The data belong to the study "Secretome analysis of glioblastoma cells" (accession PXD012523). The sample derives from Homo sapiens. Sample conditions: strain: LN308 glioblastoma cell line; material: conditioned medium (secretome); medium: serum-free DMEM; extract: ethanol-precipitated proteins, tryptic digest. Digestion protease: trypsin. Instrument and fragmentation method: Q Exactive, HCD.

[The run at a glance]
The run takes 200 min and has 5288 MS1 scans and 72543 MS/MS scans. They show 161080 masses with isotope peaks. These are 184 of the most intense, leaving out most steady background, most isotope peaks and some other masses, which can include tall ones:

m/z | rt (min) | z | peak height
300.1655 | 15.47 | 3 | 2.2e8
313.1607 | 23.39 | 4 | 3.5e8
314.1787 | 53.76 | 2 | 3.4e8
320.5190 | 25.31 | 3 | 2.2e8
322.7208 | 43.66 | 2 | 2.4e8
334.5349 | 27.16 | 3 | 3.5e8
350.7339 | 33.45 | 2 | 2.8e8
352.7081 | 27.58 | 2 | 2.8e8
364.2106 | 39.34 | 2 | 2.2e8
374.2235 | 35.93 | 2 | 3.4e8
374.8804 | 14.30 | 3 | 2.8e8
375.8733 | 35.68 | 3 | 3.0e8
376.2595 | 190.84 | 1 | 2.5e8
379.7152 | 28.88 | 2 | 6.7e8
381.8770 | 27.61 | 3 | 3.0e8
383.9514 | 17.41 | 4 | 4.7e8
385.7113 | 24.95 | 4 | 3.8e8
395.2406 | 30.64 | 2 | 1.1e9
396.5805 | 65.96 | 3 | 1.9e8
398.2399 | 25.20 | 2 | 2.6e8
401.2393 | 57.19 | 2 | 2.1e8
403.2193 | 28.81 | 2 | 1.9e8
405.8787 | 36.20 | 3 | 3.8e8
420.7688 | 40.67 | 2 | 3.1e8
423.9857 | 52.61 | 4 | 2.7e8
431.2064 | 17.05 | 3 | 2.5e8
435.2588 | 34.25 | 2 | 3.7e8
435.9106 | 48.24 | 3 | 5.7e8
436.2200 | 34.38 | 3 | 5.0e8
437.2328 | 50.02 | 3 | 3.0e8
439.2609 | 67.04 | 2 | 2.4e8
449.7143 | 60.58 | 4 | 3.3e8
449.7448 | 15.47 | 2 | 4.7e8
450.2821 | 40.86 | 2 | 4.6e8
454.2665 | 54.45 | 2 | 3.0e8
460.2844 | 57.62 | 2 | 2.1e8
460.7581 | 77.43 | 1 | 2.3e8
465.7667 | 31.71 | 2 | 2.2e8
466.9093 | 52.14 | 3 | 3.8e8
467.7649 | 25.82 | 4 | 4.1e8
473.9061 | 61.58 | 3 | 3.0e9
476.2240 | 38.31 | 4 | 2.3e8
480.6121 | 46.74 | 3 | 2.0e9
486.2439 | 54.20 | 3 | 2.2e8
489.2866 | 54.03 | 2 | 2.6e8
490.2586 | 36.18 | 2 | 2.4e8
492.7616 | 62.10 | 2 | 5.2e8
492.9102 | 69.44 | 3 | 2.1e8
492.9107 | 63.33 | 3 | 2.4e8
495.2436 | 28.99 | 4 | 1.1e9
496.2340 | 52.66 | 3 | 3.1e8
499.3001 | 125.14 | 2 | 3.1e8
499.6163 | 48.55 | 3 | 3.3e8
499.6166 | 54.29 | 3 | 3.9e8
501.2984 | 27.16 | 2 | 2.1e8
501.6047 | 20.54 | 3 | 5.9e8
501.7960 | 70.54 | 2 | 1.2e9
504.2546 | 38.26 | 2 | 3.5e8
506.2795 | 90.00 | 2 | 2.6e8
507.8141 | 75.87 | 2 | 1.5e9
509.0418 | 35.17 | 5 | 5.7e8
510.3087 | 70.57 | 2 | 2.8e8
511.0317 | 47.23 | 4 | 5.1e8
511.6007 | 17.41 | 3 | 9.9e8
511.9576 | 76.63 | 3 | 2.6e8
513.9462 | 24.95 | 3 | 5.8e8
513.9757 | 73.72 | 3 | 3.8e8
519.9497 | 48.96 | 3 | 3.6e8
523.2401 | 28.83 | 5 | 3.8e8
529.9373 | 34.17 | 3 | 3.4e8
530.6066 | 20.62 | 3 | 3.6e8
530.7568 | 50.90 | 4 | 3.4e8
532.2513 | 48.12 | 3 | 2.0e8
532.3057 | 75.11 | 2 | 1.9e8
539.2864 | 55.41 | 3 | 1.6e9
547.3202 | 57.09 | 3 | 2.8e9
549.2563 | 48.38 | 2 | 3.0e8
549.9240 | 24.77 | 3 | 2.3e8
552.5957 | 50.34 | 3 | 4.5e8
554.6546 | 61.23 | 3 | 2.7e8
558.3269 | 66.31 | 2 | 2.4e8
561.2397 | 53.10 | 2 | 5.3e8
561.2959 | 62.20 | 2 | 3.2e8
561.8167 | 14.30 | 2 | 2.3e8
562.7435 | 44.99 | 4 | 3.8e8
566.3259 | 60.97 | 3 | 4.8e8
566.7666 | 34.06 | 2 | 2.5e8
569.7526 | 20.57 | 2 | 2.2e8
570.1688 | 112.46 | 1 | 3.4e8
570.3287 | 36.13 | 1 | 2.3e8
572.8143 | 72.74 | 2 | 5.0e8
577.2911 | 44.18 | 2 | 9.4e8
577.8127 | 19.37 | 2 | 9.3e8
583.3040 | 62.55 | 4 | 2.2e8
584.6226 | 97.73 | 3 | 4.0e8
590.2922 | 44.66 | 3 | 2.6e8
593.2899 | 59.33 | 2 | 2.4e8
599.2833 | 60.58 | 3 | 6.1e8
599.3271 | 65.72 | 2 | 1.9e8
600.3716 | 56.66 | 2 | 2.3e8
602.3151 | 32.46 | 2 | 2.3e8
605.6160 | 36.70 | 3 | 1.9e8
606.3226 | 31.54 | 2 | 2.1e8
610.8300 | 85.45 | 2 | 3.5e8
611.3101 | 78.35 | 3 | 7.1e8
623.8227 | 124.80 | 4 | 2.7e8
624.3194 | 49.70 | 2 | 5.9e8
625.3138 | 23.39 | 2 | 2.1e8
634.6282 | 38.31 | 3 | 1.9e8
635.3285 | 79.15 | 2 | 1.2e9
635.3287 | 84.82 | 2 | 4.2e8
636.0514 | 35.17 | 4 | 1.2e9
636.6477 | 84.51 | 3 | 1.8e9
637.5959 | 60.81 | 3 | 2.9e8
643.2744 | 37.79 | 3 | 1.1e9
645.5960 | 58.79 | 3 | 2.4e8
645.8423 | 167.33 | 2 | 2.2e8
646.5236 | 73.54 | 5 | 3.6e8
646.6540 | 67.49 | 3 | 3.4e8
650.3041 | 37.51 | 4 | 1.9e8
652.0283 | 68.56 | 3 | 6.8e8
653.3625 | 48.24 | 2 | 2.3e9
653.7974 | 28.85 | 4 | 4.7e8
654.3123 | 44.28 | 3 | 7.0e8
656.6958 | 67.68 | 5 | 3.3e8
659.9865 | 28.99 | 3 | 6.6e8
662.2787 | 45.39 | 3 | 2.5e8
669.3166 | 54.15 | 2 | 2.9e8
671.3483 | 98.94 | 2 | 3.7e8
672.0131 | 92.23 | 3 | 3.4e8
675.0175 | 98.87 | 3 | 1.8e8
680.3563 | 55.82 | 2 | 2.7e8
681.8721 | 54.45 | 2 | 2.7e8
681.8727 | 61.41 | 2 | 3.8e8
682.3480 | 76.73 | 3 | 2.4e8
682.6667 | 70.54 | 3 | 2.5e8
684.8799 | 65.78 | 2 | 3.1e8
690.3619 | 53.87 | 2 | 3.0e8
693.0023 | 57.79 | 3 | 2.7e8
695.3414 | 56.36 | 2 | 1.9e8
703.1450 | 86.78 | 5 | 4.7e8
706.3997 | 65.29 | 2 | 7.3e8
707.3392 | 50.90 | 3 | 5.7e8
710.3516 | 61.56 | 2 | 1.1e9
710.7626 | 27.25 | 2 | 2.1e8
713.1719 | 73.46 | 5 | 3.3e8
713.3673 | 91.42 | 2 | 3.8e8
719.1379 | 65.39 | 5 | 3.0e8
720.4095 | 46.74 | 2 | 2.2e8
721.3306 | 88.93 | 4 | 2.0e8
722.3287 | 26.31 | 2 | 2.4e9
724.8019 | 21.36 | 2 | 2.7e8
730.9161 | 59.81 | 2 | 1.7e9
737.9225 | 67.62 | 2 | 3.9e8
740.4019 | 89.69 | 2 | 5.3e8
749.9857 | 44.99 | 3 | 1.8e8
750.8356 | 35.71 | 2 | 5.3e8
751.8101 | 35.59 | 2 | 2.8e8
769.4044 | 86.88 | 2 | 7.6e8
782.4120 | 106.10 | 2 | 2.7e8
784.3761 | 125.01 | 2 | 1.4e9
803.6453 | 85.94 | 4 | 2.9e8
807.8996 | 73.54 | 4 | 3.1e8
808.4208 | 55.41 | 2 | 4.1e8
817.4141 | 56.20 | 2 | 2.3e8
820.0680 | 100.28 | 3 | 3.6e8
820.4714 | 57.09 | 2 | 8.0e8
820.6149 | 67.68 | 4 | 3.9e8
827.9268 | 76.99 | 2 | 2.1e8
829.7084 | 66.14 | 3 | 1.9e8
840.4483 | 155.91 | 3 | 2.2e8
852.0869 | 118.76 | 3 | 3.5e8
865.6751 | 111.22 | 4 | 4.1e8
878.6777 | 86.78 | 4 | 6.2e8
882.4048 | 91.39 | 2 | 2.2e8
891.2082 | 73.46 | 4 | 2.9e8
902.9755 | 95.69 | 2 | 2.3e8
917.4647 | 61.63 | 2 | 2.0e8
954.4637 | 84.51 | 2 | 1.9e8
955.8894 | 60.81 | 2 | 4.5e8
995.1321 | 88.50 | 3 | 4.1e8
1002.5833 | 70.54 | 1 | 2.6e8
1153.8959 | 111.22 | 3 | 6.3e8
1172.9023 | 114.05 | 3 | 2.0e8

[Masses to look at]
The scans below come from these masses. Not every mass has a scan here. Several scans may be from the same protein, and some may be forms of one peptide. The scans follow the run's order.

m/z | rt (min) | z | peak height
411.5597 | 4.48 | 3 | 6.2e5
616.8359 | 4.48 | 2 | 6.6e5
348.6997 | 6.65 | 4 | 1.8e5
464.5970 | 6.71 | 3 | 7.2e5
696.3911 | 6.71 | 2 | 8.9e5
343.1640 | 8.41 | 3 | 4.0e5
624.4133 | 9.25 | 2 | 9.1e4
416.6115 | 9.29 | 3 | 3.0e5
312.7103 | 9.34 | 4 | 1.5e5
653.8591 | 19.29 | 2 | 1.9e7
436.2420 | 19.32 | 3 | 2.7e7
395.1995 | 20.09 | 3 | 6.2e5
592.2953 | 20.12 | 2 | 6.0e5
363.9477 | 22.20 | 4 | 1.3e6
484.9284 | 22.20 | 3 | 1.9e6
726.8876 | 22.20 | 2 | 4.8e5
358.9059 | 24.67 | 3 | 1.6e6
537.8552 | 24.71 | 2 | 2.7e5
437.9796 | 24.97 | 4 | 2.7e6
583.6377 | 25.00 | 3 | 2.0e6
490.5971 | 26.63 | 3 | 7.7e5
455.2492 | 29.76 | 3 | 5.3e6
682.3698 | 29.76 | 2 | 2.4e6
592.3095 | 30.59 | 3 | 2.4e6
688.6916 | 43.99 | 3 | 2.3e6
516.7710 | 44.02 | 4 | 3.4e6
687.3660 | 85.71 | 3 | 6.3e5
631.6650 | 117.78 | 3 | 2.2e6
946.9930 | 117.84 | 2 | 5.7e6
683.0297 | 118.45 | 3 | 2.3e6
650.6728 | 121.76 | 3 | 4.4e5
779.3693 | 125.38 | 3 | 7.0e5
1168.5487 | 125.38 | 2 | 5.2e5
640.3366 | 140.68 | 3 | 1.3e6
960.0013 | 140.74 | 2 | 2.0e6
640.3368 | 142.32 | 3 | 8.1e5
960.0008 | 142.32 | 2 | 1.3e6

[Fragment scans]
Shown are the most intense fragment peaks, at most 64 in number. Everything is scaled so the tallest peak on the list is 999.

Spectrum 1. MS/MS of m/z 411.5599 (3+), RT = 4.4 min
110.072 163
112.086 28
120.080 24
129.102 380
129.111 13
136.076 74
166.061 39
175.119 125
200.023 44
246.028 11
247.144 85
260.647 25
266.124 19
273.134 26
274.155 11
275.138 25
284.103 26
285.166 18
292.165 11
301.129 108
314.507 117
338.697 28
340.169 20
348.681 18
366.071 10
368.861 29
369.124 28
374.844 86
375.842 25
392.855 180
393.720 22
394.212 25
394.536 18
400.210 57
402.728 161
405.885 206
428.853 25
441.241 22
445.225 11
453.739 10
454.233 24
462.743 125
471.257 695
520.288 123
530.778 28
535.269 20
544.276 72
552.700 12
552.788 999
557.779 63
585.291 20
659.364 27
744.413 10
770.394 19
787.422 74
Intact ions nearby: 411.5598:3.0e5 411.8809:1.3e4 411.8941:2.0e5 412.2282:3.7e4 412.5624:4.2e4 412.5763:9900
Best candidate: KYHQRPTFR (prob. 99%)
Peak identities:
  175.119 y1
  520.288 y4
  260.647 y4++
  338.697 y5++
  402.728 y6++
  471.257 y7++
  314.507 y7+++
  552.788 y8++
  368.861 y8+++
  292.165 b2
  659.364 y5-NH3
  787.422 y6-NH3
  393.720 y6-H2O++
  394.212 y6-NH3++
  462.743 y7-NH3++
  544.276 y8-NH3++
  274.155 b2-H2O
  275.138 b2-NH3
  348.681 b5-NH3++
  405.885 parent-NH3+++
  266.124 HQ internal
  273.134 YH-CO internal
  285.166 QR internal
  301.129 YH internal
  585.291 YHQR internal
  110.072 imm. H
  112.086 imm. R-NH3
  120.080 imm. F
  136.076 imm. Y

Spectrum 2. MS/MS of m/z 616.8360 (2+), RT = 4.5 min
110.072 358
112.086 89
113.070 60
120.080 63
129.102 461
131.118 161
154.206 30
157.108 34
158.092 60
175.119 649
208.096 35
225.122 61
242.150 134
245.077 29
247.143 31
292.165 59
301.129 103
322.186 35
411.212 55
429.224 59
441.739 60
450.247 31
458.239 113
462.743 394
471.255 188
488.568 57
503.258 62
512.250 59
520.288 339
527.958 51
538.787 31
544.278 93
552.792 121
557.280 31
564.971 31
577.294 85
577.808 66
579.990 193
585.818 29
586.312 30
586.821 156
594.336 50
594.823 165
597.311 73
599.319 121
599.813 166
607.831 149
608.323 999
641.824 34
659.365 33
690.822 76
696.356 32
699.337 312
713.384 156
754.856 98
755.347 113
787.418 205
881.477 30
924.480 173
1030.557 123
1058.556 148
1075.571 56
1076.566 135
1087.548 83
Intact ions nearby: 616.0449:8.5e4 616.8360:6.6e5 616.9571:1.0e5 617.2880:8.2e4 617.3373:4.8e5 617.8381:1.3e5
Same neutral mass as scan 1, in a different charge state and at about the same time. Recurring here: scan 1's b2, y1, y4, y7++ and y8++.
Best candidate: KYHQRPTFR (prob. 99%)
Peak identities:
  175.119 y1
  322.186 y2
  520.288 y4
  471.255 y7++
  552.792 y8++
  292.165 b2
  429.224 b3
  557.280 b4
  713.384 b5
  1058.556 b8
  157.108 y1-H2O
  158.092 y1-NH3
  503.258 y4-NH3
  659.365 y5-NH3
  787.418 y6-NH3
  924.480 y7-NH3
  462.743 y7-NH3++
  1087.548 y8-NH3
  544.278 y8-NH3++
  411.212 b3-H2O
  696.356 b5-NH3
  1030.557 a8
  607.831 parent-H2O++
  608.323 parent-NH3++
  301.129 YH internal
  110.072 imm. H
  112.086 imm. R-NH3
  120.080 imm. F

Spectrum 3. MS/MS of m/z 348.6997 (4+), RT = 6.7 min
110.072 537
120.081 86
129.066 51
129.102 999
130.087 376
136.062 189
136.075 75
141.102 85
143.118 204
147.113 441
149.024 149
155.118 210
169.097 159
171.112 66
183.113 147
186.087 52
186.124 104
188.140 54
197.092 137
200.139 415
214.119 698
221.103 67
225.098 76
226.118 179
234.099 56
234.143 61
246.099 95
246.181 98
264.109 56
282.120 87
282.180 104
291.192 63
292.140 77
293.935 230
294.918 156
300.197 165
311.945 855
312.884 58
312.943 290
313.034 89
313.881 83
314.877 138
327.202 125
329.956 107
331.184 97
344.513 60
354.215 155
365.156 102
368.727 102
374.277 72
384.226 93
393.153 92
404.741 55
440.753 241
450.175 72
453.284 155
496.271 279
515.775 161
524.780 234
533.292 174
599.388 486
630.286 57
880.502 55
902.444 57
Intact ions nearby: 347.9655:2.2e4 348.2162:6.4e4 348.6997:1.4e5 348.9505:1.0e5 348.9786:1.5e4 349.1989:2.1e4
Best candidate: VNIGQGSHPQKVK (prob. 99%)
Peak identities:
  147.113 y1
  246.181 y2
  374.277 y3
  599.388 y5
  300.197 y5++
  368.727 y6++
  880.502 y8
  440.753 y8++
  533.292 y10++
  214.119 b2
  327.202 b3
  384.226 b4
  129.102 y1-H2O
  130.087 y1-NH3
  496.271 y9-NH3++
  524.780 y10-NH3++
  197.092 b2-NH3
  186.124 a2
  264.109 GSH-H2O internal
  282.120 GSH internal
  354.215 PQK internal
  453.284 PQKV internal
  110.072 imm. H

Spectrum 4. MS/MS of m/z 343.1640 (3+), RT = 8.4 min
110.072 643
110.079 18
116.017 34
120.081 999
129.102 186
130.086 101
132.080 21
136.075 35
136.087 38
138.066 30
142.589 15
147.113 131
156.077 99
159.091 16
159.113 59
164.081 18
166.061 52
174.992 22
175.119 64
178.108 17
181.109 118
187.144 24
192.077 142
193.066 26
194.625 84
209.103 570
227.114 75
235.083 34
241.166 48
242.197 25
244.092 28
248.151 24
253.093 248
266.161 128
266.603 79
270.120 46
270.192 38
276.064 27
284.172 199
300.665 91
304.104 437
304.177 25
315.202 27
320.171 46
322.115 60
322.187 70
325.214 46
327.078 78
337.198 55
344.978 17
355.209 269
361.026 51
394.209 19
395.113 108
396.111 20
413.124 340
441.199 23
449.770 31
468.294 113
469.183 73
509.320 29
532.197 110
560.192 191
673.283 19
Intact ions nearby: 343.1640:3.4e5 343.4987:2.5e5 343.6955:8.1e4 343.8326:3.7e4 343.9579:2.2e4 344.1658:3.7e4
Best candidate: HN(deam)C(cam)FLAHK (prob. 99%)
Peak identities:
  147.113 y1
  284.172 y2
  142.589 y2++
  355.209 y3
  178.108 y3++
  468.294 y4
  253.093 b2
  413.124 b3
  560.192 b4
  673.283 b5
  129.102 y1-H2O
  130.086 y1-NH3
  266.161 y2-H2O
  337.198 y3-H2O
  235.083 b2-H2O
  395.113 b3-H2O
  532.197 a4
  181.109 AH-CO internal
  209.103 AH internal
  276.064 N(deam)C(cam) internal
  322.187 LAH internal
  110.072 imm. H
  120.081 imm. F

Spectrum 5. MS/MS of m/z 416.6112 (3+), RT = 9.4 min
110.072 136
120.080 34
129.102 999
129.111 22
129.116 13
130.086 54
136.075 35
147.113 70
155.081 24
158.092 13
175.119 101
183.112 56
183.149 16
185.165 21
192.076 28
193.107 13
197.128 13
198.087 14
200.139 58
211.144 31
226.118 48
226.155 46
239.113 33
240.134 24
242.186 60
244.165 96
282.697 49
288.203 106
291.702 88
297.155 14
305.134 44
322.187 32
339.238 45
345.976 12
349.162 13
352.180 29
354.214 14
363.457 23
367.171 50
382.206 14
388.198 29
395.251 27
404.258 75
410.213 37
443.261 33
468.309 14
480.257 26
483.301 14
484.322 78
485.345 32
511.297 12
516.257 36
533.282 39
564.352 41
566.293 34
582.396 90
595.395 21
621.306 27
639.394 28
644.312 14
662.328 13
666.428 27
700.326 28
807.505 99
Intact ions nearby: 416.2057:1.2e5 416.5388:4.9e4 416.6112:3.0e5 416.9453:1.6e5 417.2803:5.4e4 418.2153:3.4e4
Best candidate: AKLKPGAPLKPK (prob. 99%)
Peak identities:
  147.113 y1
  244.165 y2
  485.345 y4
  582.396 y5
  291.702 y5++
  807.505 y8
  404.258 y8++
  468.309 y9++
  200.139 b2
  595.395 b6
  666.428 b7
  129.102 y1-H2O
  130.086 y1-NH3
  226.155 y2-H2O
  183.112 b2-NH3
  226.118 PGA internal
  339.238 LKP internal
  354.214 KPGA internal
  564.352 PGAPLK internal

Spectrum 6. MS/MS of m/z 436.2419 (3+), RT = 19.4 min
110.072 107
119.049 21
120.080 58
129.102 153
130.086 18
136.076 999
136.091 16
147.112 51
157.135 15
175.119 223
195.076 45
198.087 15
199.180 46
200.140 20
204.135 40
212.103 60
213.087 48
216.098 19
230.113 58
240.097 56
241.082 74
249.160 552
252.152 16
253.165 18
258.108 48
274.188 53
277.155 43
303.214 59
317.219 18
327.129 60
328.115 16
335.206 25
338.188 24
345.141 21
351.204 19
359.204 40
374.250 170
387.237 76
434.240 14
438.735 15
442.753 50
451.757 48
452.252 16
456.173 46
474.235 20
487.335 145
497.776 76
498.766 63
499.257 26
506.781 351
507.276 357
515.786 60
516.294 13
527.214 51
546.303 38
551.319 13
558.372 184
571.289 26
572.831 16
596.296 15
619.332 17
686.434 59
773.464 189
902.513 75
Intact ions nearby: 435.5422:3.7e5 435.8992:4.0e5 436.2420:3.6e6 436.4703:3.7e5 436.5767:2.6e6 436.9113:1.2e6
Best candidate: YIQESQALAKR (prob. 99%)
Peak identities:
  175.119 y1
  303.214 y2
  374.250 y3
  487.335 y4
  558.372 y5
  686.434 y6
  773.464 y7
  387.237 y7++
  902.513 y8
  451.757 y8++
  515.786 y9++
  277.155 b2
  335.206 y6-NH3++
  442.753 y8-H2O++
  506.781 y9-H2O++
  507.276 y9-NH3++
  249.160 a2
  198.087 SQ-H2O internal
  200.140 AK internal
  216.098 SQ internal
  230.113 QE-CO internal
  240.097 QE-H2O internal
  258.108 QE internal
  327.129 QES-H2O internal
  345.141 QES internal
  136.076 imm. Y

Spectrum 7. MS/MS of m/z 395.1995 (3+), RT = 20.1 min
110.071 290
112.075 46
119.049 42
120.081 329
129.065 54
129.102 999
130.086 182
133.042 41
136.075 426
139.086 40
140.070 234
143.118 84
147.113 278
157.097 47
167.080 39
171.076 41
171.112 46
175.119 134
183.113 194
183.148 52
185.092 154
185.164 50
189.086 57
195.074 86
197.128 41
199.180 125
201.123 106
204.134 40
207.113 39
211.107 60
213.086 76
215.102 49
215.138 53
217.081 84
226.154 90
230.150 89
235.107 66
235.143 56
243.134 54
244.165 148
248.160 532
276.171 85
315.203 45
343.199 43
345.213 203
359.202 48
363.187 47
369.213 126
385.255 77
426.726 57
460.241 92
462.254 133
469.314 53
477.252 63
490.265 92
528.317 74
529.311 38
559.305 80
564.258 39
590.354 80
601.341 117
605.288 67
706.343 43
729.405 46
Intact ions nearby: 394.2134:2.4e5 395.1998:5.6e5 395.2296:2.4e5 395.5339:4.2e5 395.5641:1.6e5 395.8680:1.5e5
Best candidate: ETTDFKVDTK (prob. 99%)
Peak identities:
  147.113 y1
  248.160 y2
  363.187 y3
  462.254 y4
  590.354 y5
  369.213 y6++
  426.726 y7++
  477.252 y8++
  129.102 y1-H2O
  130.086 y1-NH3
  230.150 y2-H2O
  213.086 b2-H2O
  343.199 KVD internal
  490.265 DFKV internal
  120.081 imm. F

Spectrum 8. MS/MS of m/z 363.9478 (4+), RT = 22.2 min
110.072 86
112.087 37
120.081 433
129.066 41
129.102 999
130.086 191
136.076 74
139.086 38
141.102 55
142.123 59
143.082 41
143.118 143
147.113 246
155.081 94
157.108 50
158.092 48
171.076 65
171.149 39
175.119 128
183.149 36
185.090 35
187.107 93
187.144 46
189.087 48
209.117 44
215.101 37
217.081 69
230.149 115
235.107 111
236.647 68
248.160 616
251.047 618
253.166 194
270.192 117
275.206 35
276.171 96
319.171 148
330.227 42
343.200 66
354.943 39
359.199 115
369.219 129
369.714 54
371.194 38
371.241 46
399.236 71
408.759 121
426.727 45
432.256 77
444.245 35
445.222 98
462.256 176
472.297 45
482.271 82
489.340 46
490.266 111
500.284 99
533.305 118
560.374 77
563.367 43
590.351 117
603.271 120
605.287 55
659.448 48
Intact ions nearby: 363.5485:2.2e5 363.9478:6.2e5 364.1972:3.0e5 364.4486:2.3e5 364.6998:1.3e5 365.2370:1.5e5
Compared with scan 7, this peptide measures about 269.19 Da heavier. Shared peaks include that scan's y1, y2, y4, y5 and y7++.
Best candidate: IRETTDFKVDTK (prob. 99%)
Peak identities:
  147.113 y1
  248.160 y2
  462.256 y4
  590.351 y5
  426.727 y7++
  270.192 b2
  399.236 b3
  500.284 b4
  129.102 y1-H2O
  130.086 y1-NH3
  230.149 y2-H2O
  444.245 y4-H2O
  253.166 b2-NH3
  482.271 b4-H2O
  371.241 a3
  343.200 KVD internal
  490.266 DFKV internal
  112.087 imm. R-NH3
  120.081 imm. F

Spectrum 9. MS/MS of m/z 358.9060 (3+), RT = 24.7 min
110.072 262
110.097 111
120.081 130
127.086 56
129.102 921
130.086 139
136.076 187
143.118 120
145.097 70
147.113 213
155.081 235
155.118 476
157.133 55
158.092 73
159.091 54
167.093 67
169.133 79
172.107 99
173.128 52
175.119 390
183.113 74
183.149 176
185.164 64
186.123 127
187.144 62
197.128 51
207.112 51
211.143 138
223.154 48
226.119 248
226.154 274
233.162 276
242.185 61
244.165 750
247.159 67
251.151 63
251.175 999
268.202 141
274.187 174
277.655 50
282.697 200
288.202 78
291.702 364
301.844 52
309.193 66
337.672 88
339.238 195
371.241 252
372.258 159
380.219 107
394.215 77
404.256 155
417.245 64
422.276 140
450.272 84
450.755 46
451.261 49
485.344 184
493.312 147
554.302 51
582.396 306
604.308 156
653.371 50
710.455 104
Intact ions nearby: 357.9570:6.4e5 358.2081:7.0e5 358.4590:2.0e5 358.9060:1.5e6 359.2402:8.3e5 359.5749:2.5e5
Relative to scan 5, the neutral mass is about 173.12 Da lighter. The peaks in common include scan 5's y1, y2, y4, y5, y5++ and y8++. Shifted by that mass: scan 5's b6 to 422.276 (b4 here), b7 to 493.312 (b5 here).
Best candidate: (+26)-LKPGAPLKPK (prob. 85%)
Peak identities:
  147.113 y1
  244.165 y2
  372.258 y3
  485.344 y4
  582.396 y5
  291.702 y5++
  710.455 y7
  404.256 y8++
  268.202 b2
  422.276 b4
  493.312 b5
  247.159 b5++
  129.102 y1-H2O
  130.086 y1-NH3
  226.154 y2-H2O
  251.175 b2-NH3
  226.119 PGA internal
  339.238 PLK internal

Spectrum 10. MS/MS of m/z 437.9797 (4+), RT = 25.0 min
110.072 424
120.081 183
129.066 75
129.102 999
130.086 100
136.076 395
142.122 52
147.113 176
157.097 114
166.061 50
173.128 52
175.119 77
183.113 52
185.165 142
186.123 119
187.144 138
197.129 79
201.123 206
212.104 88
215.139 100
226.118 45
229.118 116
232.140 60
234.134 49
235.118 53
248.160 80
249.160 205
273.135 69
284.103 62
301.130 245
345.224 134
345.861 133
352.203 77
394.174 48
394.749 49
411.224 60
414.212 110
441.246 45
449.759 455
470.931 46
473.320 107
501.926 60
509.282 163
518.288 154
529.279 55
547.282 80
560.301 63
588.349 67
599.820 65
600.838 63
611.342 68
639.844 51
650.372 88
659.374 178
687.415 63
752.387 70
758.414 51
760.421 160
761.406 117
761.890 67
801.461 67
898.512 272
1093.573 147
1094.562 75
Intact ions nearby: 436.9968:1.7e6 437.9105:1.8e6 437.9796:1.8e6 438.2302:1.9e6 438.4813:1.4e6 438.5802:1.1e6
Best candidate: AGVENGKPTHFTVYTK (prob. 99%)
Peak identities:
  147.113 y1
  248.160 y2
  411.224 y3
  611.342 y5
  758.414 y6
  1093.573 y9
  547.282 y9++
  639.844 y11++
  129.066 b2
  129.102 y1-H2O
  130.086 y1-NH3
  752.387 y13-H2O++
  110.072 imm. H
  120.081 imm. F
  136.076 imm. Y

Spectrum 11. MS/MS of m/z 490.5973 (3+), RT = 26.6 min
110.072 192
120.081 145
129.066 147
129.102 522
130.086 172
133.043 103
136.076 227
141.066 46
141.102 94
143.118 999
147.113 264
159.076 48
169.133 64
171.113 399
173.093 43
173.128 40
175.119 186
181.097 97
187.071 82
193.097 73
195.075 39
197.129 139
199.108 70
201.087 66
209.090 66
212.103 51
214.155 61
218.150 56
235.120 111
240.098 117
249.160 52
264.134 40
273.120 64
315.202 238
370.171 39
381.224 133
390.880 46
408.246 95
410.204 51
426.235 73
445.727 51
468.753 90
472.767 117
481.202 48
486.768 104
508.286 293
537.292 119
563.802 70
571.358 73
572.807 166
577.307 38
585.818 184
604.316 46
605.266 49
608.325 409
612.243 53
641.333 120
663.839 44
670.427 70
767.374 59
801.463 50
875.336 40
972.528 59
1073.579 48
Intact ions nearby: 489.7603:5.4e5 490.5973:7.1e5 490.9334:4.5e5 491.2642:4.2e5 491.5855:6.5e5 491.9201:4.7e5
Best candidate: GIEPTGNMVKQPAK (prob. 99%)
Peak identities:
  147.113 y1
  218.150 y2
  315.202 y3
  571.358 y5
  670.427 y6
  801.463 y7
  972.528 y9
  486.768 y9++
  1073.579 y10
  537.292 y10++
  585.818 y11++
  390.880 y11+++
  171.113 b2
  129.102 y1-H2O
  130.086 y1-NH3
  426.235 y4-NH3
  577.307 y11-NH3++
  641.333 y12-H2O++
  143.118 a2
  273.120 TGN internal
  370.171 PTGN internal

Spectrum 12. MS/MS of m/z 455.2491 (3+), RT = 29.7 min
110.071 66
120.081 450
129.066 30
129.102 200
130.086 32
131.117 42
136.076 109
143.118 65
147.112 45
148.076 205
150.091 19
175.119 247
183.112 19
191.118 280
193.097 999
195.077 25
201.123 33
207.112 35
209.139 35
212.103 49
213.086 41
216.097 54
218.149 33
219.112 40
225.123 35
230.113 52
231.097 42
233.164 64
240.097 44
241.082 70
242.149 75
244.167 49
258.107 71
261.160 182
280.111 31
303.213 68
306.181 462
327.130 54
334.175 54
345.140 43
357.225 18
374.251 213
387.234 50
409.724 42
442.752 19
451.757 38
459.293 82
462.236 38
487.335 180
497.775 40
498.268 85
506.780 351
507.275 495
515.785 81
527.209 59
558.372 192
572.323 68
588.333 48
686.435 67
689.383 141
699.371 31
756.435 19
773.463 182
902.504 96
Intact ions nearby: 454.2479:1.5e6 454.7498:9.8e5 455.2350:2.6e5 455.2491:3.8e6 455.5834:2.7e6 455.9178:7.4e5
Relative to scan 6, the neutral mass is about 57.02 Da heavier. The peaks in common include scan 6's y4, y5, y6, y7, y7++, y8, y8++ and y9++. Moved by the same mass: scan 6's b2 to 334.175.
Best candidate: (cam)-YIQESQALAKR (prob. 85%)
Peak identities:
  175.119 y1
  303.213 y2
  374.251 y3
  487.335 y4
  244.167 y4++
  558.372 y5
  686.435 y6
  773.463 y7
  387.234 y7++
  902.504 y8
  451.757 y8++
  515.785 y9++
  572.323 y10++
  334.175 b2
  462.236 b3
  357.225 y3-NH3
  756.435 y7-NH3
  442.752 y8-H2O++
  506.780 y9-H2O++
  507.275 y9-NH3++
  193.097 a1
  306.181 a2
  216.097 SQ internal
  230.113 QE-CO internal
  240.097 QE-H2O internal
  242.149 IQ internal
  258.107 QE internal
  327.130 QES-H2O internal
  345.140 QES internal
  136.076 imm. Y

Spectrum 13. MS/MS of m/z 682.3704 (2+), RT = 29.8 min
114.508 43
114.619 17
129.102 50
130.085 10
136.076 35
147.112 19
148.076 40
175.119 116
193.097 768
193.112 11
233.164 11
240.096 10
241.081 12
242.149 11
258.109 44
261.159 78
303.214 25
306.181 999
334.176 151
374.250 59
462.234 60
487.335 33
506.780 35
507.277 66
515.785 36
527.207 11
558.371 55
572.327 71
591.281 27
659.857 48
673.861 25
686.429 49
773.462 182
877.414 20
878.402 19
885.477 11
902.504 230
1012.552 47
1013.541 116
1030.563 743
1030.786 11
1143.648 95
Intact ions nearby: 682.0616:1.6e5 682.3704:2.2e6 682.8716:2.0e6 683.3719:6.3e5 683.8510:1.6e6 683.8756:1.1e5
The same neutral mass as scan 12, at another charge and at about the same time. The peaks in common include that scan's y3, y4, y5, y6, y7, y8, y9++ and y10++.
Best candidate: (cam)-YIQESQALAKR (prob. 70%)
Peak identities:
  175.119 y1
  303.214 y2
  374.250 y3
  487.335 y4
  558.371 y5
  686.429 y6
  773.462 y7
  902.504 y8
  1030.563 y9
  515.785 y9++
  1143.648 y10
  572.327 y10++
  334.176 b2
  462.234 b3
  591.281 b4
  885.477 y8-NH3
  1012.552 y9-H2O
  1013.541 y9-NH3
  506.780 y9-H2O++
  193.097 a1
  306.181 a2
  673.861 parent-NH3++
  240.096 QE-H2O internal
  242.149 IQ internal
  258.109 QE internal
  136.076 imm. Y

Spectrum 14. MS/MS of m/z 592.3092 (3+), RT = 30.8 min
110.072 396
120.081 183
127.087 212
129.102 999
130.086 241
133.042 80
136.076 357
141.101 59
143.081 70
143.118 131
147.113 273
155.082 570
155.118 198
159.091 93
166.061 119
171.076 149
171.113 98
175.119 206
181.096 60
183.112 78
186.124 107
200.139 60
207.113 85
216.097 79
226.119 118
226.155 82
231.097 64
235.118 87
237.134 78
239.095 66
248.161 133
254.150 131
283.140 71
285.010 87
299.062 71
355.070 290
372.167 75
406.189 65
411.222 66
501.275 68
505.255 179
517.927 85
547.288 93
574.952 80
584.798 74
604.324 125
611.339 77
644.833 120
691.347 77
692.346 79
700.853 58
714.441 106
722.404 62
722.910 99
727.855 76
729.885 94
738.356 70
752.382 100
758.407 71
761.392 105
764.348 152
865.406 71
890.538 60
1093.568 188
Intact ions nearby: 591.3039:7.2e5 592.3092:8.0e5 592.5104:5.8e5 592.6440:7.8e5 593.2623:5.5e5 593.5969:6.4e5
Against scan 10, this peptide measures about 26.02 Da heavier. The peaks in common include that scan's y1, y2, y3, y5, y6, y9 and y9++. Shifted by that mass: that scan's b2 to 155.082.
Best candidate: (+26)-AGVENGKPTHFTVYTK (prob. 85%)
Peak identities:
  147.113 y1
  248.161 y2
  411.222 y3
  611.339 y5
  758.407 y6
  1093.568 y9
  547.288 y9++
  761.392 y13++
  155.082 b2
  254.150 b3
  129.102 y1-H2O
  130.086 y1-NH3
  752.382 y13-H2O++
  127.087 a2
  226.155 a3
  110.072 imm. H
  120.081 imm. F
  136.076 imm. Y

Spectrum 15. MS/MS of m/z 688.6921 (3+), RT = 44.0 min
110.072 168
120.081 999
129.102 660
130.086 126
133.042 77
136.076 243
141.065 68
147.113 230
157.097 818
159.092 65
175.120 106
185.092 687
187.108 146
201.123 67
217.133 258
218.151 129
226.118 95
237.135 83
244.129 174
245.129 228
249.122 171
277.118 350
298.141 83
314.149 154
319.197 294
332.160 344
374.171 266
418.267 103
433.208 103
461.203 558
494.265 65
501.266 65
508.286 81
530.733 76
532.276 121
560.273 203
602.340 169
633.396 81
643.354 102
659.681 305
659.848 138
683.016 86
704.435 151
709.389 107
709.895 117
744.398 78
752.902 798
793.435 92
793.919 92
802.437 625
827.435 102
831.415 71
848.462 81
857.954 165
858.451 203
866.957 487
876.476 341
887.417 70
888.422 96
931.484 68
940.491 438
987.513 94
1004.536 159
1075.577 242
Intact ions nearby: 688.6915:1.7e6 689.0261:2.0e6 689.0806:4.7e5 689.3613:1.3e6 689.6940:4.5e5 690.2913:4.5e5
Best candidate: SPFEVSVDKAQGDASKVTAK (prob. 99%)
Peak identities:
  147.113 y1
  218.151 y2
  319.197 y3
  418.267 y4
  633.396 y6
  704.435 y7
  876.476 y9
  1004.536 y10
  1075.577 y11
  602.340 y12++
  659.848 y13++
  709.389 y14++
  752.902 y15++
  802.437 y16++
  866.957 y17++
  940.491 y18++
  659.681 y19+++
  185.092 b2
  332.160 b3
  461.203 b4
  560.273 b5
  129.102 y1-H2O
  130.086 y1-NH3
  201.123 y2-NH3
  987.513 y10-NH3
  494.265 y10-NH3++
  744.398 y15-NH3++
  793.435 y16-H2O++
  793.919 y16-NH3++
  857.954 y17-H2O++
  931.484 y18-H2O++
  314.149 b3-H2O
  157.097 a2
  433.208 a4
  532.276 a5
  683.016 parent-NH3+++
  187.108 VS internal
  217.133 PF-CO internal
  244.129 DK internal
  245.129 PF internal
  249.122 FE-CO internal
  277.118 FE internal
  374.171 PFE internal
  120.081 imm. F
  709.895 y14++ isotope
  858.451 y17-H2O++ isotope

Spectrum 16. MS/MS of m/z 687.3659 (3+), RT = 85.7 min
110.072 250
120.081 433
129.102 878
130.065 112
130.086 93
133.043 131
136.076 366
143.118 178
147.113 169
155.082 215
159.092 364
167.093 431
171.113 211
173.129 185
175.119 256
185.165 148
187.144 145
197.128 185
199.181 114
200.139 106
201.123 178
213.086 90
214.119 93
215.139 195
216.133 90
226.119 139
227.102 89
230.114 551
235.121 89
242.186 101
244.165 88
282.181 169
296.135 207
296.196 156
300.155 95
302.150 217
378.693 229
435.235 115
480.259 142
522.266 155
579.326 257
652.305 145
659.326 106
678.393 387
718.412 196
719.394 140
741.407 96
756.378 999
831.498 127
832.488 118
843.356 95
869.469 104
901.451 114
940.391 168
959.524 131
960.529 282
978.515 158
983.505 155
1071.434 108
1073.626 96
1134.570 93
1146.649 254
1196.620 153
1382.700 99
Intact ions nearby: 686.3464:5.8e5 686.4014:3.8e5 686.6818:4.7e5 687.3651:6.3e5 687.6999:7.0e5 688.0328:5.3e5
Best candidate: H(cam)TIAVVWGGVNIPHSPYR (prob. 55%); (cam)-HTIAVVWGGVNIPHSPYR (prob. 15%)
Peak identities, assuming the first:
  175.119 y1
  435.235 y3
  522.266 y4
  659.326 y5
  756.378 y6
  378.693 y6++
  869.469 y7
  983.505 y8
  1196.620 y11
  1382.700 y12
  296.135 b2
  480.259 b4
  579.326 b5
  678.393 b6
  978.515 b9
  167.093 a1
  214.119 GGV internal
  110.072 imm. H
  136.076 imm. Y
  159.092 imm. W

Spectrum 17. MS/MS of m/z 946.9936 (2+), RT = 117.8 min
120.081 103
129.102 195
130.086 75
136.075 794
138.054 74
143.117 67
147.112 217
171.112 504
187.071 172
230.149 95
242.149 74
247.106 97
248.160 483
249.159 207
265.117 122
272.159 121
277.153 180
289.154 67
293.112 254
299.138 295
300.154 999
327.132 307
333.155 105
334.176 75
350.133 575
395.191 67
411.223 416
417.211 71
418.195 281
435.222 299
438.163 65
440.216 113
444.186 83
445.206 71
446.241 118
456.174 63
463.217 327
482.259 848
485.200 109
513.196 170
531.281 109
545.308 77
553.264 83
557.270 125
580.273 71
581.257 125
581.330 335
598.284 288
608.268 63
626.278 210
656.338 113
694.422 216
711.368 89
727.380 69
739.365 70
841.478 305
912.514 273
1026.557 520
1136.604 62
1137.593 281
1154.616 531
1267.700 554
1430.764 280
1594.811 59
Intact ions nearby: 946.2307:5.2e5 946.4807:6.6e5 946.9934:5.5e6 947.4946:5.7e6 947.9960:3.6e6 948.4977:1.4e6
Best candidate: LGEYYLQNAFLVAYTK (prob. 99%)
Peak identities:
  147.112 y1
  248.160 y2
  411.223 y3
  482.259 y4
  581.330 y5
  841.478 y7
  912.514 y8
  1026.557 y9
  1154.616 y10
  1267.700 y11
  1430.764 y12
  171.112 b2
  300.154 b3
  463.217 b4
  626.278 b5
  739.365 b6
  129.102 y1-H2O
  130.086 y1-NH3
  230.149 y2-H2O
  1136.604 y10-H2O
  1137.593 y10-NH3
  445.206 b4-H2O
  608.268 b5-H2O
  143.117 a2
  272.159 a3
  435.222 a4
  598.284 a5
  711.368 a6
  187.071 GE internal
  242.149 LQ internal
  247.106 YT-H2O internal
  249.159 YL-CO internal
  265.117 YT internal
  277.153 YL internal
  293.112 EY internal
  299.138 YY-CO internal
  327.132 YY internal
  333.155 NAF internal
  334.176 VAY internal
  350.133 GEY internal
  438.163 EYY-H2O internal
  440.216 YYL internal
  446.241 NAFL internal
  456.174 EYY internal
  513.196 GEYY internal
  120.081 imm. F
  136.075 imm. Y

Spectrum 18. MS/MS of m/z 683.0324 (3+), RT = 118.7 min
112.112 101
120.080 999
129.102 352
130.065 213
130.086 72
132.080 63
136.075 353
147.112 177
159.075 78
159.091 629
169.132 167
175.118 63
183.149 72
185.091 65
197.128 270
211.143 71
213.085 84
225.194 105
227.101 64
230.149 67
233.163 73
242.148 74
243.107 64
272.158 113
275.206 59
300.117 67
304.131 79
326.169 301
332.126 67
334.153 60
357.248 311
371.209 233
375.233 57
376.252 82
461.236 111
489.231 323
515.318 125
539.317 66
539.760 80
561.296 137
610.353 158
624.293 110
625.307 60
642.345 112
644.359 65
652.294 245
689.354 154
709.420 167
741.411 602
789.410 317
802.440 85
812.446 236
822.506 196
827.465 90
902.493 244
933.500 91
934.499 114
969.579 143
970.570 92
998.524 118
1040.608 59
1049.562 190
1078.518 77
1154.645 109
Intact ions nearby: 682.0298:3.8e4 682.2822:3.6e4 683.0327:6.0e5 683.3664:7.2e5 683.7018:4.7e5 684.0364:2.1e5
Best candidate: (+26)-LGEYYLQNAFLVAYTKK (prob. 90%)
Peak identities:
  147.112 y1
  275.206 y2
  376.252 y3
  539.317 y4
  610.353 y5
  709.420 y6
  822.506 y7
  969.579 y8
  1040.608 y9
  1154.645 y10
  197.128 b2
  326.169 b3
  489.231 b4
  652.294 b5
  1078.518 b9
  129.102 y1-H2O
  130.086 y1-NH3
  112.112 a1
  169.132 a2
  461.236 a4
  120.080 imm. F
  136.075 imm. Y

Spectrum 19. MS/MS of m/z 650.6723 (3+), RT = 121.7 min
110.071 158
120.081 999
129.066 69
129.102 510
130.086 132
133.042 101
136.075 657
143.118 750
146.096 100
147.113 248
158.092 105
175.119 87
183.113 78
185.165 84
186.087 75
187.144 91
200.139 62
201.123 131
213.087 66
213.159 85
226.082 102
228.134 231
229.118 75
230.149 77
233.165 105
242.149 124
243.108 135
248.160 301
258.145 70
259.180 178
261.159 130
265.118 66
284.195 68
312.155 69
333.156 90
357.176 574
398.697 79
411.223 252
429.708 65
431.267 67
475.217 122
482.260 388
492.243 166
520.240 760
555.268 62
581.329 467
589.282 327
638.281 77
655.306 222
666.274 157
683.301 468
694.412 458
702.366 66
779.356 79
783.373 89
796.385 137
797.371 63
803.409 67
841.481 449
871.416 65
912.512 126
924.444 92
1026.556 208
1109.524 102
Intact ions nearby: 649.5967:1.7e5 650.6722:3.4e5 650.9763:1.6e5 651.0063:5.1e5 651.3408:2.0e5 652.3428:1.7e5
Compared with scan 17, this peptide measures about 57.02 Da heavier. The peaks in common include that scan's y1, y2, y3, y4, y5, y7, y8 and y9. Shifted by that mass: scan 17's b2 to 228.134, b3 to 357.176, b4 to 520.240, b5 to 683.301, b6 to 796.385.
Best candidate: (cam)-LGEYYLQNAFLVAYTK (prob. 70%)
Peak identities:
  147.113 y1
  248.160 y2
  411.223 y3
  482.260 y4
  581.329 y5
  694.412 y6
  841.481 y7
  912.512 y8
  1026.556 y9
  228.134 b2
  357.176 b3
  520.240 b4
  683.301 b5
  796.385 b6
  924.444 b7
  1109.524 b9
  129.102 y1-H2O
  130.086 y1-NH3
  230.149 y2-H2O
  143.118 a1
  200.139 a2
  492.243 a4
  655.306 a5
  158.092 NA-CO internal
  185.165 LV-CO internal
  186.087 NA internal
  213.159 LV internal
  233.165 FL-CO internal
  242.149 LQ internal
  243.108 QN internal
  261.159 FL internal
  265.118 YT internal
  284.195 LVA internal
  333.156 NAF internal
  431.267 AFLV internal
  120.081 imm. F
  136.075 imm. Y

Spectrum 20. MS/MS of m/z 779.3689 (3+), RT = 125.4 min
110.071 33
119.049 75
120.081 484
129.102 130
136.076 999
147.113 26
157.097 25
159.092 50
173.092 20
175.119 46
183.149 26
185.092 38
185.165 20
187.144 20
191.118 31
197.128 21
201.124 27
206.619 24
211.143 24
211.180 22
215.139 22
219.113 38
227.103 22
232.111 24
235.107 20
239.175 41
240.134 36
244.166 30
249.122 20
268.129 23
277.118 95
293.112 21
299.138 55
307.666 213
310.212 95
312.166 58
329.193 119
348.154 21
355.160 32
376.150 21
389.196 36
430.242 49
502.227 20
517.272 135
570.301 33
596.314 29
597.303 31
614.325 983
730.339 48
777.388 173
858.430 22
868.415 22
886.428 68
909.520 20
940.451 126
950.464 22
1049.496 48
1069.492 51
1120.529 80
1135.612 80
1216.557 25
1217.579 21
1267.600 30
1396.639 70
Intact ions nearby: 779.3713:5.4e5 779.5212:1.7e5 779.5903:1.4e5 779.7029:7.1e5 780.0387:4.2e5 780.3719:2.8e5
Best candidate: (pyro)-QKDFLDGVYAFEYYPSTPGR (prob. 99%)
Peak identities:
  175.119 y1
  329.193 y3
  430.242 y4
  517.272 y5
  614.325 y6
  307.666 y6++
  777.388 y7
  389.196 y7++
  940.451 y8
  1069.492 y9
  1216.557 y10
  240.134 b2
  355.160 b3
  502.227 b4
  730.339 b6
  886.428 b8
  1049.496 b9
  1120.529 b10
  1267.600 b11
  1396.639 b12
  312.166 y3-NH3
  206.619 y4-H2O++
  596.314 y6-H2O
  597.303 b5-H2O
  868.415 b8-H2O
  858.430 a8
  129.102 GV-CO internal
  157.097 GV internal
  185.092 PS internal
  191.118 AF-CO internal
  219.113 AF internal
  235.107 YA internal
  249.122 FE-CO internal
  277.118 FE internal
  293.112 EY internal
  348.154 AFE internal
  120.081 imm. F
  136.076 imm. Y

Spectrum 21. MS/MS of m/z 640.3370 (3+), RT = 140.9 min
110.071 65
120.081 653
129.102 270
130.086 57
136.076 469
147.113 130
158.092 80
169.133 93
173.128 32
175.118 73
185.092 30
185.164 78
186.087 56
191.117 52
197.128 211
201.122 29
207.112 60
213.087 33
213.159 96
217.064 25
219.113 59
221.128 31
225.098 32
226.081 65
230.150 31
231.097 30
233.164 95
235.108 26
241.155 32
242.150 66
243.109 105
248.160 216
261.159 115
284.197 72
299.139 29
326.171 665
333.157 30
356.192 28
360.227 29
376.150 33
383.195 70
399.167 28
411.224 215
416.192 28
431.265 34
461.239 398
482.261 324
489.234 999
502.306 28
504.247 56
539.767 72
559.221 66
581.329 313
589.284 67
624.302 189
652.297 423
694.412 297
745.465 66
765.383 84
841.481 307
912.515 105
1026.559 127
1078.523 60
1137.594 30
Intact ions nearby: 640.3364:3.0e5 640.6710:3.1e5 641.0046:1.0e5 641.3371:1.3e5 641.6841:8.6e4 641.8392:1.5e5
Relative to scan 17, the neutral mass is about 26.02 Da heavier. Recurring here: scan 17's y1, y2, y3, y4, y5, y7, y8 and y9. Moved by the same mass: scan 17's b2 to 197.128, b3 to 326.171, b4 to 489.234, b5 to 652.297, b6 to 765.383.
Best candidate: (+26)-LGEYYLQNAFLVAYTK (prob. 90%)
Peak identities:
  147.113 y1
  248.160 y2
  411.224 y3
  482.261 y4
  581.329 y5
  694.412 y6
  841.481 y7
  912.515 y8
  1026.559 y9
  197.128 b2
  326.171 b3
  489.234 b4
  652.297 b5
  765.383 b6
  1078.523 b9
  129.102 y1-H2O
  130.086 y1-NH3
  230.150 y2-H2O
  1137.594 y10-NH3
  169.133 a2
  461.239 a4
  624.302 a5
  158.092 NA-CO internal
  185.164 LV-CO internal
  186.087 NA internal
  191.117 AF-CO internal
  207.112 AY-CO internal
  213.159 LV internal
  219.113 AF internal
  233.164 FL-CO internal
  235.108 AY internal
  242.150 LQ internal
  243.109 QN internal
  261.159 FL internal
  284.197 LVA internal
  333.157 NAF internal
  356.192 LQN internal
  360.227 FLV internal
  431.265 AFLV internal
  120.081 imm. F
  136.076 imm. Y

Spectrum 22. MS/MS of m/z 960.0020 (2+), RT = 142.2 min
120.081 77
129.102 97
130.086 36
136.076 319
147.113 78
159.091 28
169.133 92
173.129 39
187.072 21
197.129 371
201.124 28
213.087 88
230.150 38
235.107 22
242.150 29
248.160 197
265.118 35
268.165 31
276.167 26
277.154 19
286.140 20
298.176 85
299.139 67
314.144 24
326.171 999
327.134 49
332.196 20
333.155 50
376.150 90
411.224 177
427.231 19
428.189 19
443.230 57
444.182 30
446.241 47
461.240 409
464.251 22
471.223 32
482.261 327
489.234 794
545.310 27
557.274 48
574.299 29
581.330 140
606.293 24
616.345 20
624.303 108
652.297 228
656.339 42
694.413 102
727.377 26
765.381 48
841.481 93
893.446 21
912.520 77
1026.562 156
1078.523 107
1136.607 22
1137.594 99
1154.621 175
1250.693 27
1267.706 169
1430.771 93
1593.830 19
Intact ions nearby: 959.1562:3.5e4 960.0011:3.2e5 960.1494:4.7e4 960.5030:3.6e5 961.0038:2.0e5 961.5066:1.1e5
Same neutral mass as scan 21, at another charge. Recurring here: scan 21's y2, y3, y4, y5, y6, y7, y8 and y9.
Best candidate: (+26)-LGEYYLQNAFLVAYTK (prob. 90%)
Peak identities:
  147.113 y1
  248.160 y2
  411.224 y3
  482.261 y4
  581.330 y5
  694.413 y6
  841.481 y7
  912.520 y8
  1026.562 y9
  1154.621 y10
  1267.706 y11
  1430.771 y12
  1593.830 y13
  197.129 b2
  326.171 b3
  489.234 b4
  652.297 b5
  765.381 b6
  893.446 b7
  1078.523 b9
  129.102 y1-H2O
  130.086 y1-NH3
  230.150 y2-H2O
  464.251 y4-H2O
  1136.607 y10-H2O
  1137.594 y10-NH3
  471.223 b4-H2O
  169.133 a2
  298.176 a3
  461.240 a4
  624.303 a5
  187.072 GE internal
  235.107 AY internal
  242.150 LQ internal
  265.118 YT internal
  277.154 YL internal
  299.139 YY-CO internal
  314.144 QNA internal
  327.134 YY internal
  332.196 AFL internal
  333.155 NAF internal
  427.231 LQNA internal
  446.241 NAFL internal
  120.081 imm. F
  136.076 imm. Y

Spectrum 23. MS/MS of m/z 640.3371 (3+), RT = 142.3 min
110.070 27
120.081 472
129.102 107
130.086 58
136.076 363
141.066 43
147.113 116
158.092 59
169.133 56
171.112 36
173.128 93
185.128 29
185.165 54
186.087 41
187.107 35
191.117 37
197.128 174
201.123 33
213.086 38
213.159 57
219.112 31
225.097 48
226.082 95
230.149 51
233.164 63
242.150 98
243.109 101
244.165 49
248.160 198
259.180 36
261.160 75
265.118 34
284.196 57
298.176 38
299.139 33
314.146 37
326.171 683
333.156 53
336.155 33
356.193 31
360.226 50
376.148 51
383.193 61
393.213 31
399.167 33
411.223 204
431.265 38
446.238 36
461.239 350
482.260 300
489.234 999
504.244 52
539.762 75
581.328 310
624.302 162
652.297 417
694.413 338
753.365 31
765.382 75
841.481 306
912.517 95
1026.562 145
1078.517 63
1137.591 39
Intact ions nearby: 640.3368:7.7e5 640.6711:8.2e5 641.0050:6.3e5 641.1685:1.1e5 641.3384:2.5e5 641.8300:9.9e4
Same neutral mass as scan 22, in a different charge state and at about the same time. Shared peaks include scan 22's y2, y3, y4, y5, y6, y7, y8 and y9.
Best candidate: (+26)-LGEYYLQNAFLVAYTK (prob. 90%)
Peak identities:
  147.113 y1
  248.160 y2
  411.223 y3
  482.260 y4
  581.328 y5
  694.413 y6
  841.481 y7
  912.517 y8
  1026.562 y9
  197.128 b2
  326.171 b3
  489.234 b4
  652.297 b5
  765.382 b6
  1078.517 b9
  129.102 y1-H2O
  130.086 y1-NH3
  230.149 y2-H2O
  393.213 y3-H2O
  1137.591 y10-NH3
  169.133 a2
  298.176 a3
  461.239 a4
  624.302 a5
  158.092 NA-CO internal
  171.112 VA internal
  185.165 LV-CO internal
  186.087 NA internal
  191.117 AF-CO internal
  213.159 LV internal
  219.112 AF internal
  233.164 FL-CO internal
  242.150 LQ internal
  243.109 QN internal
  261.160 FL internal
  265.118 YT internal
  284.196 LVA internal
  314.146 QNA internal
  333.156 NAF internal
  336.155 AYT internal
  356.193 LQN internal
  360.226 FLV internal
  431.265 AFLV internal
  446.238 NAFL internal
  120.081 imm. F
  136.076 imm. Y

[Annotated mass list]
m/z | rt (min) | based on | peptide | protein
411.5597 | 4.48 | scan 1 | KYHQRPTFR | FLNB
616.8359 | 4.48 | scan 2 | KYHQRPTFR | FLNB
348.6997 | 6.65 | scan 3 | VNIGQGSHPQKVK | FLNB
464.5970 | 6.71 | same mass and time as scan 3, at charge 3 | VNIGQGSHPQKVK | FLNB
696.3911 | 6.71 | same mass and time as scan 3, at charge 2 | VNIGQGSHPQKVK | FLNB
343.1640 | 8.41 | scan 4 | HN(deam)C(cam)FLAHK | AFP
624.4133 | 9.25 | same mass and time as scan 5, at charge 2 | AKLKPGAPLKPK | FLNB
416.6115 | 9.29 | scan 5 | AKLKPGAPLKPK | FLNB
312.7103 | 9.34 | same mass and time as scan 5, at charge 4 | AKLKPGAPLKPK | FLNB
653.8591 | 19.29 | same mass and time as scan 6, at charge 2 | YIQESQALAKR | AFP
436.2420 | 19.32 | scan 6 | YIQESQALAKR | AFP
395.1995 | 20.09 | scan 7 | ETTDFKVDTK | FLNB
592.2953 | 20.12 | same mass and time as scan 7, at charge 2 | ETTDFKVDTK | FLNB
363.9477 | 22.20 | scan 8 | IRETTDFKVDTK | FLNB
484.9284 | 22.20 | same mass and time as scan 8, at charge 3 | IRETTDFKVDTK | FLNB
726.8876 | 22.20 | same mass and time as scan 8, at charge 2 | IRETTDFKVDTK | FLNB
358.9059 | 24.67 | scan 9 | (+26)-LKPGAPLKPK | FLNB
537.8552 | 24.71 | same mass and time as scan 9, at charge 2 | (+26)-LKPGAPLKPK | FLNB
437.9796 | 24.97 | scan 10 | AGVENGKPTHFTVYTK | FLNB
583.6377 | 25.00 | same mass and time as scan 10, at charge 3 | AGVENGKPTHFTVYTK | FLNB
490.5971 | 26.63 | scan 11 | GIEPTGNMVKQPAK | FLNB
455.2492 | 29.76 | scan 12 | (cam)-YIQESQALAKR | AFP
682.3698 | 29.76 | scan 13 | (cam)-YIQESQALAKR (uncertain) | AFP, if the peptide is right
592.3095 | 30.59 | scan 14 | (+26)-AGVENGKPTHFTVYTK | FLNB
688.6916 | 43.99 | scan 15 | SPFEVSVDKAQGDASKVTAK | FLNB
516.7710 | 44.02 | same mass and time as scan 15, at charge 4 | SPFEVSVDKAQGDASKVTAK | FLNB
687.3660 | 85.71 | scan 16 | H(cam)TIAVVWGGVNIPHSPYR (uncertain) | FLNB, if the peptide is right
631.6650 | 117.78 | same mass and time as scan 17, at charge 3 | LGEYYLQNAFLVAYTK | AFP
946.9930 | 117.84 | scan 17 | LGEYYLQNAFLVAYTK | AFP
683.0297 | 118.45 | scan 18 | (+26)-LGEYYLQNAFLVAYTKK | AFP
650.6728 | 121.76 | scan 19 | (cam)-LGEYYLQNAFLVAYTK (uncertain) | AFP, if the peptide is right
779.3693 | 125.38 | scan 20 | (pyro)-QKDFLDGVYAFEYYPSTPGR | FLNB
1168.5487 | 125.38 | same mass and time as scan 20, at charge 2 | (pyro)-QKDFLDGVYAFEYYPSTPGR | FLNB
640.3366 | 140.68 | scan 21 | (+26)-LGEYYLQNAFLVAYTK | AFP
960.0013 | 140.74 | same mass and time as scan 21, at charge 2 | (+26)-LGEYYLQNAFLVAYTK | AFP
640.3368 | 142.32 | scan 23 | (+26)-LGEYYLQNAFLVAYTK | AFP
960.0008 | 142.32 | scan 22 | (+26)-LGEYYLQNAFLVAYTK | AFP

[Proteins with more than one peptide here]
- Scans 1, 2, 3, 5, 7, 8, 9, 10, 11, 14, 15 and 20: 10 peptides of Filamin-B (FLNB, O75369). These scans cover residues 65-73, 240-251, 263-276, 341-360, 469-480, 503-522, 734-746 and 858-873 of its 2602 residues. Scan 16 may belong here too.
- Scans 4, 6, 12, 17, 18, 21, 22 and 23: 4 peptides of Alpha-fetoprotein (AFP, P02771). These scans cover residues 122-129, 404-414 and 422-438 of its 609 residues. Scans 13 and 19 may belong here too.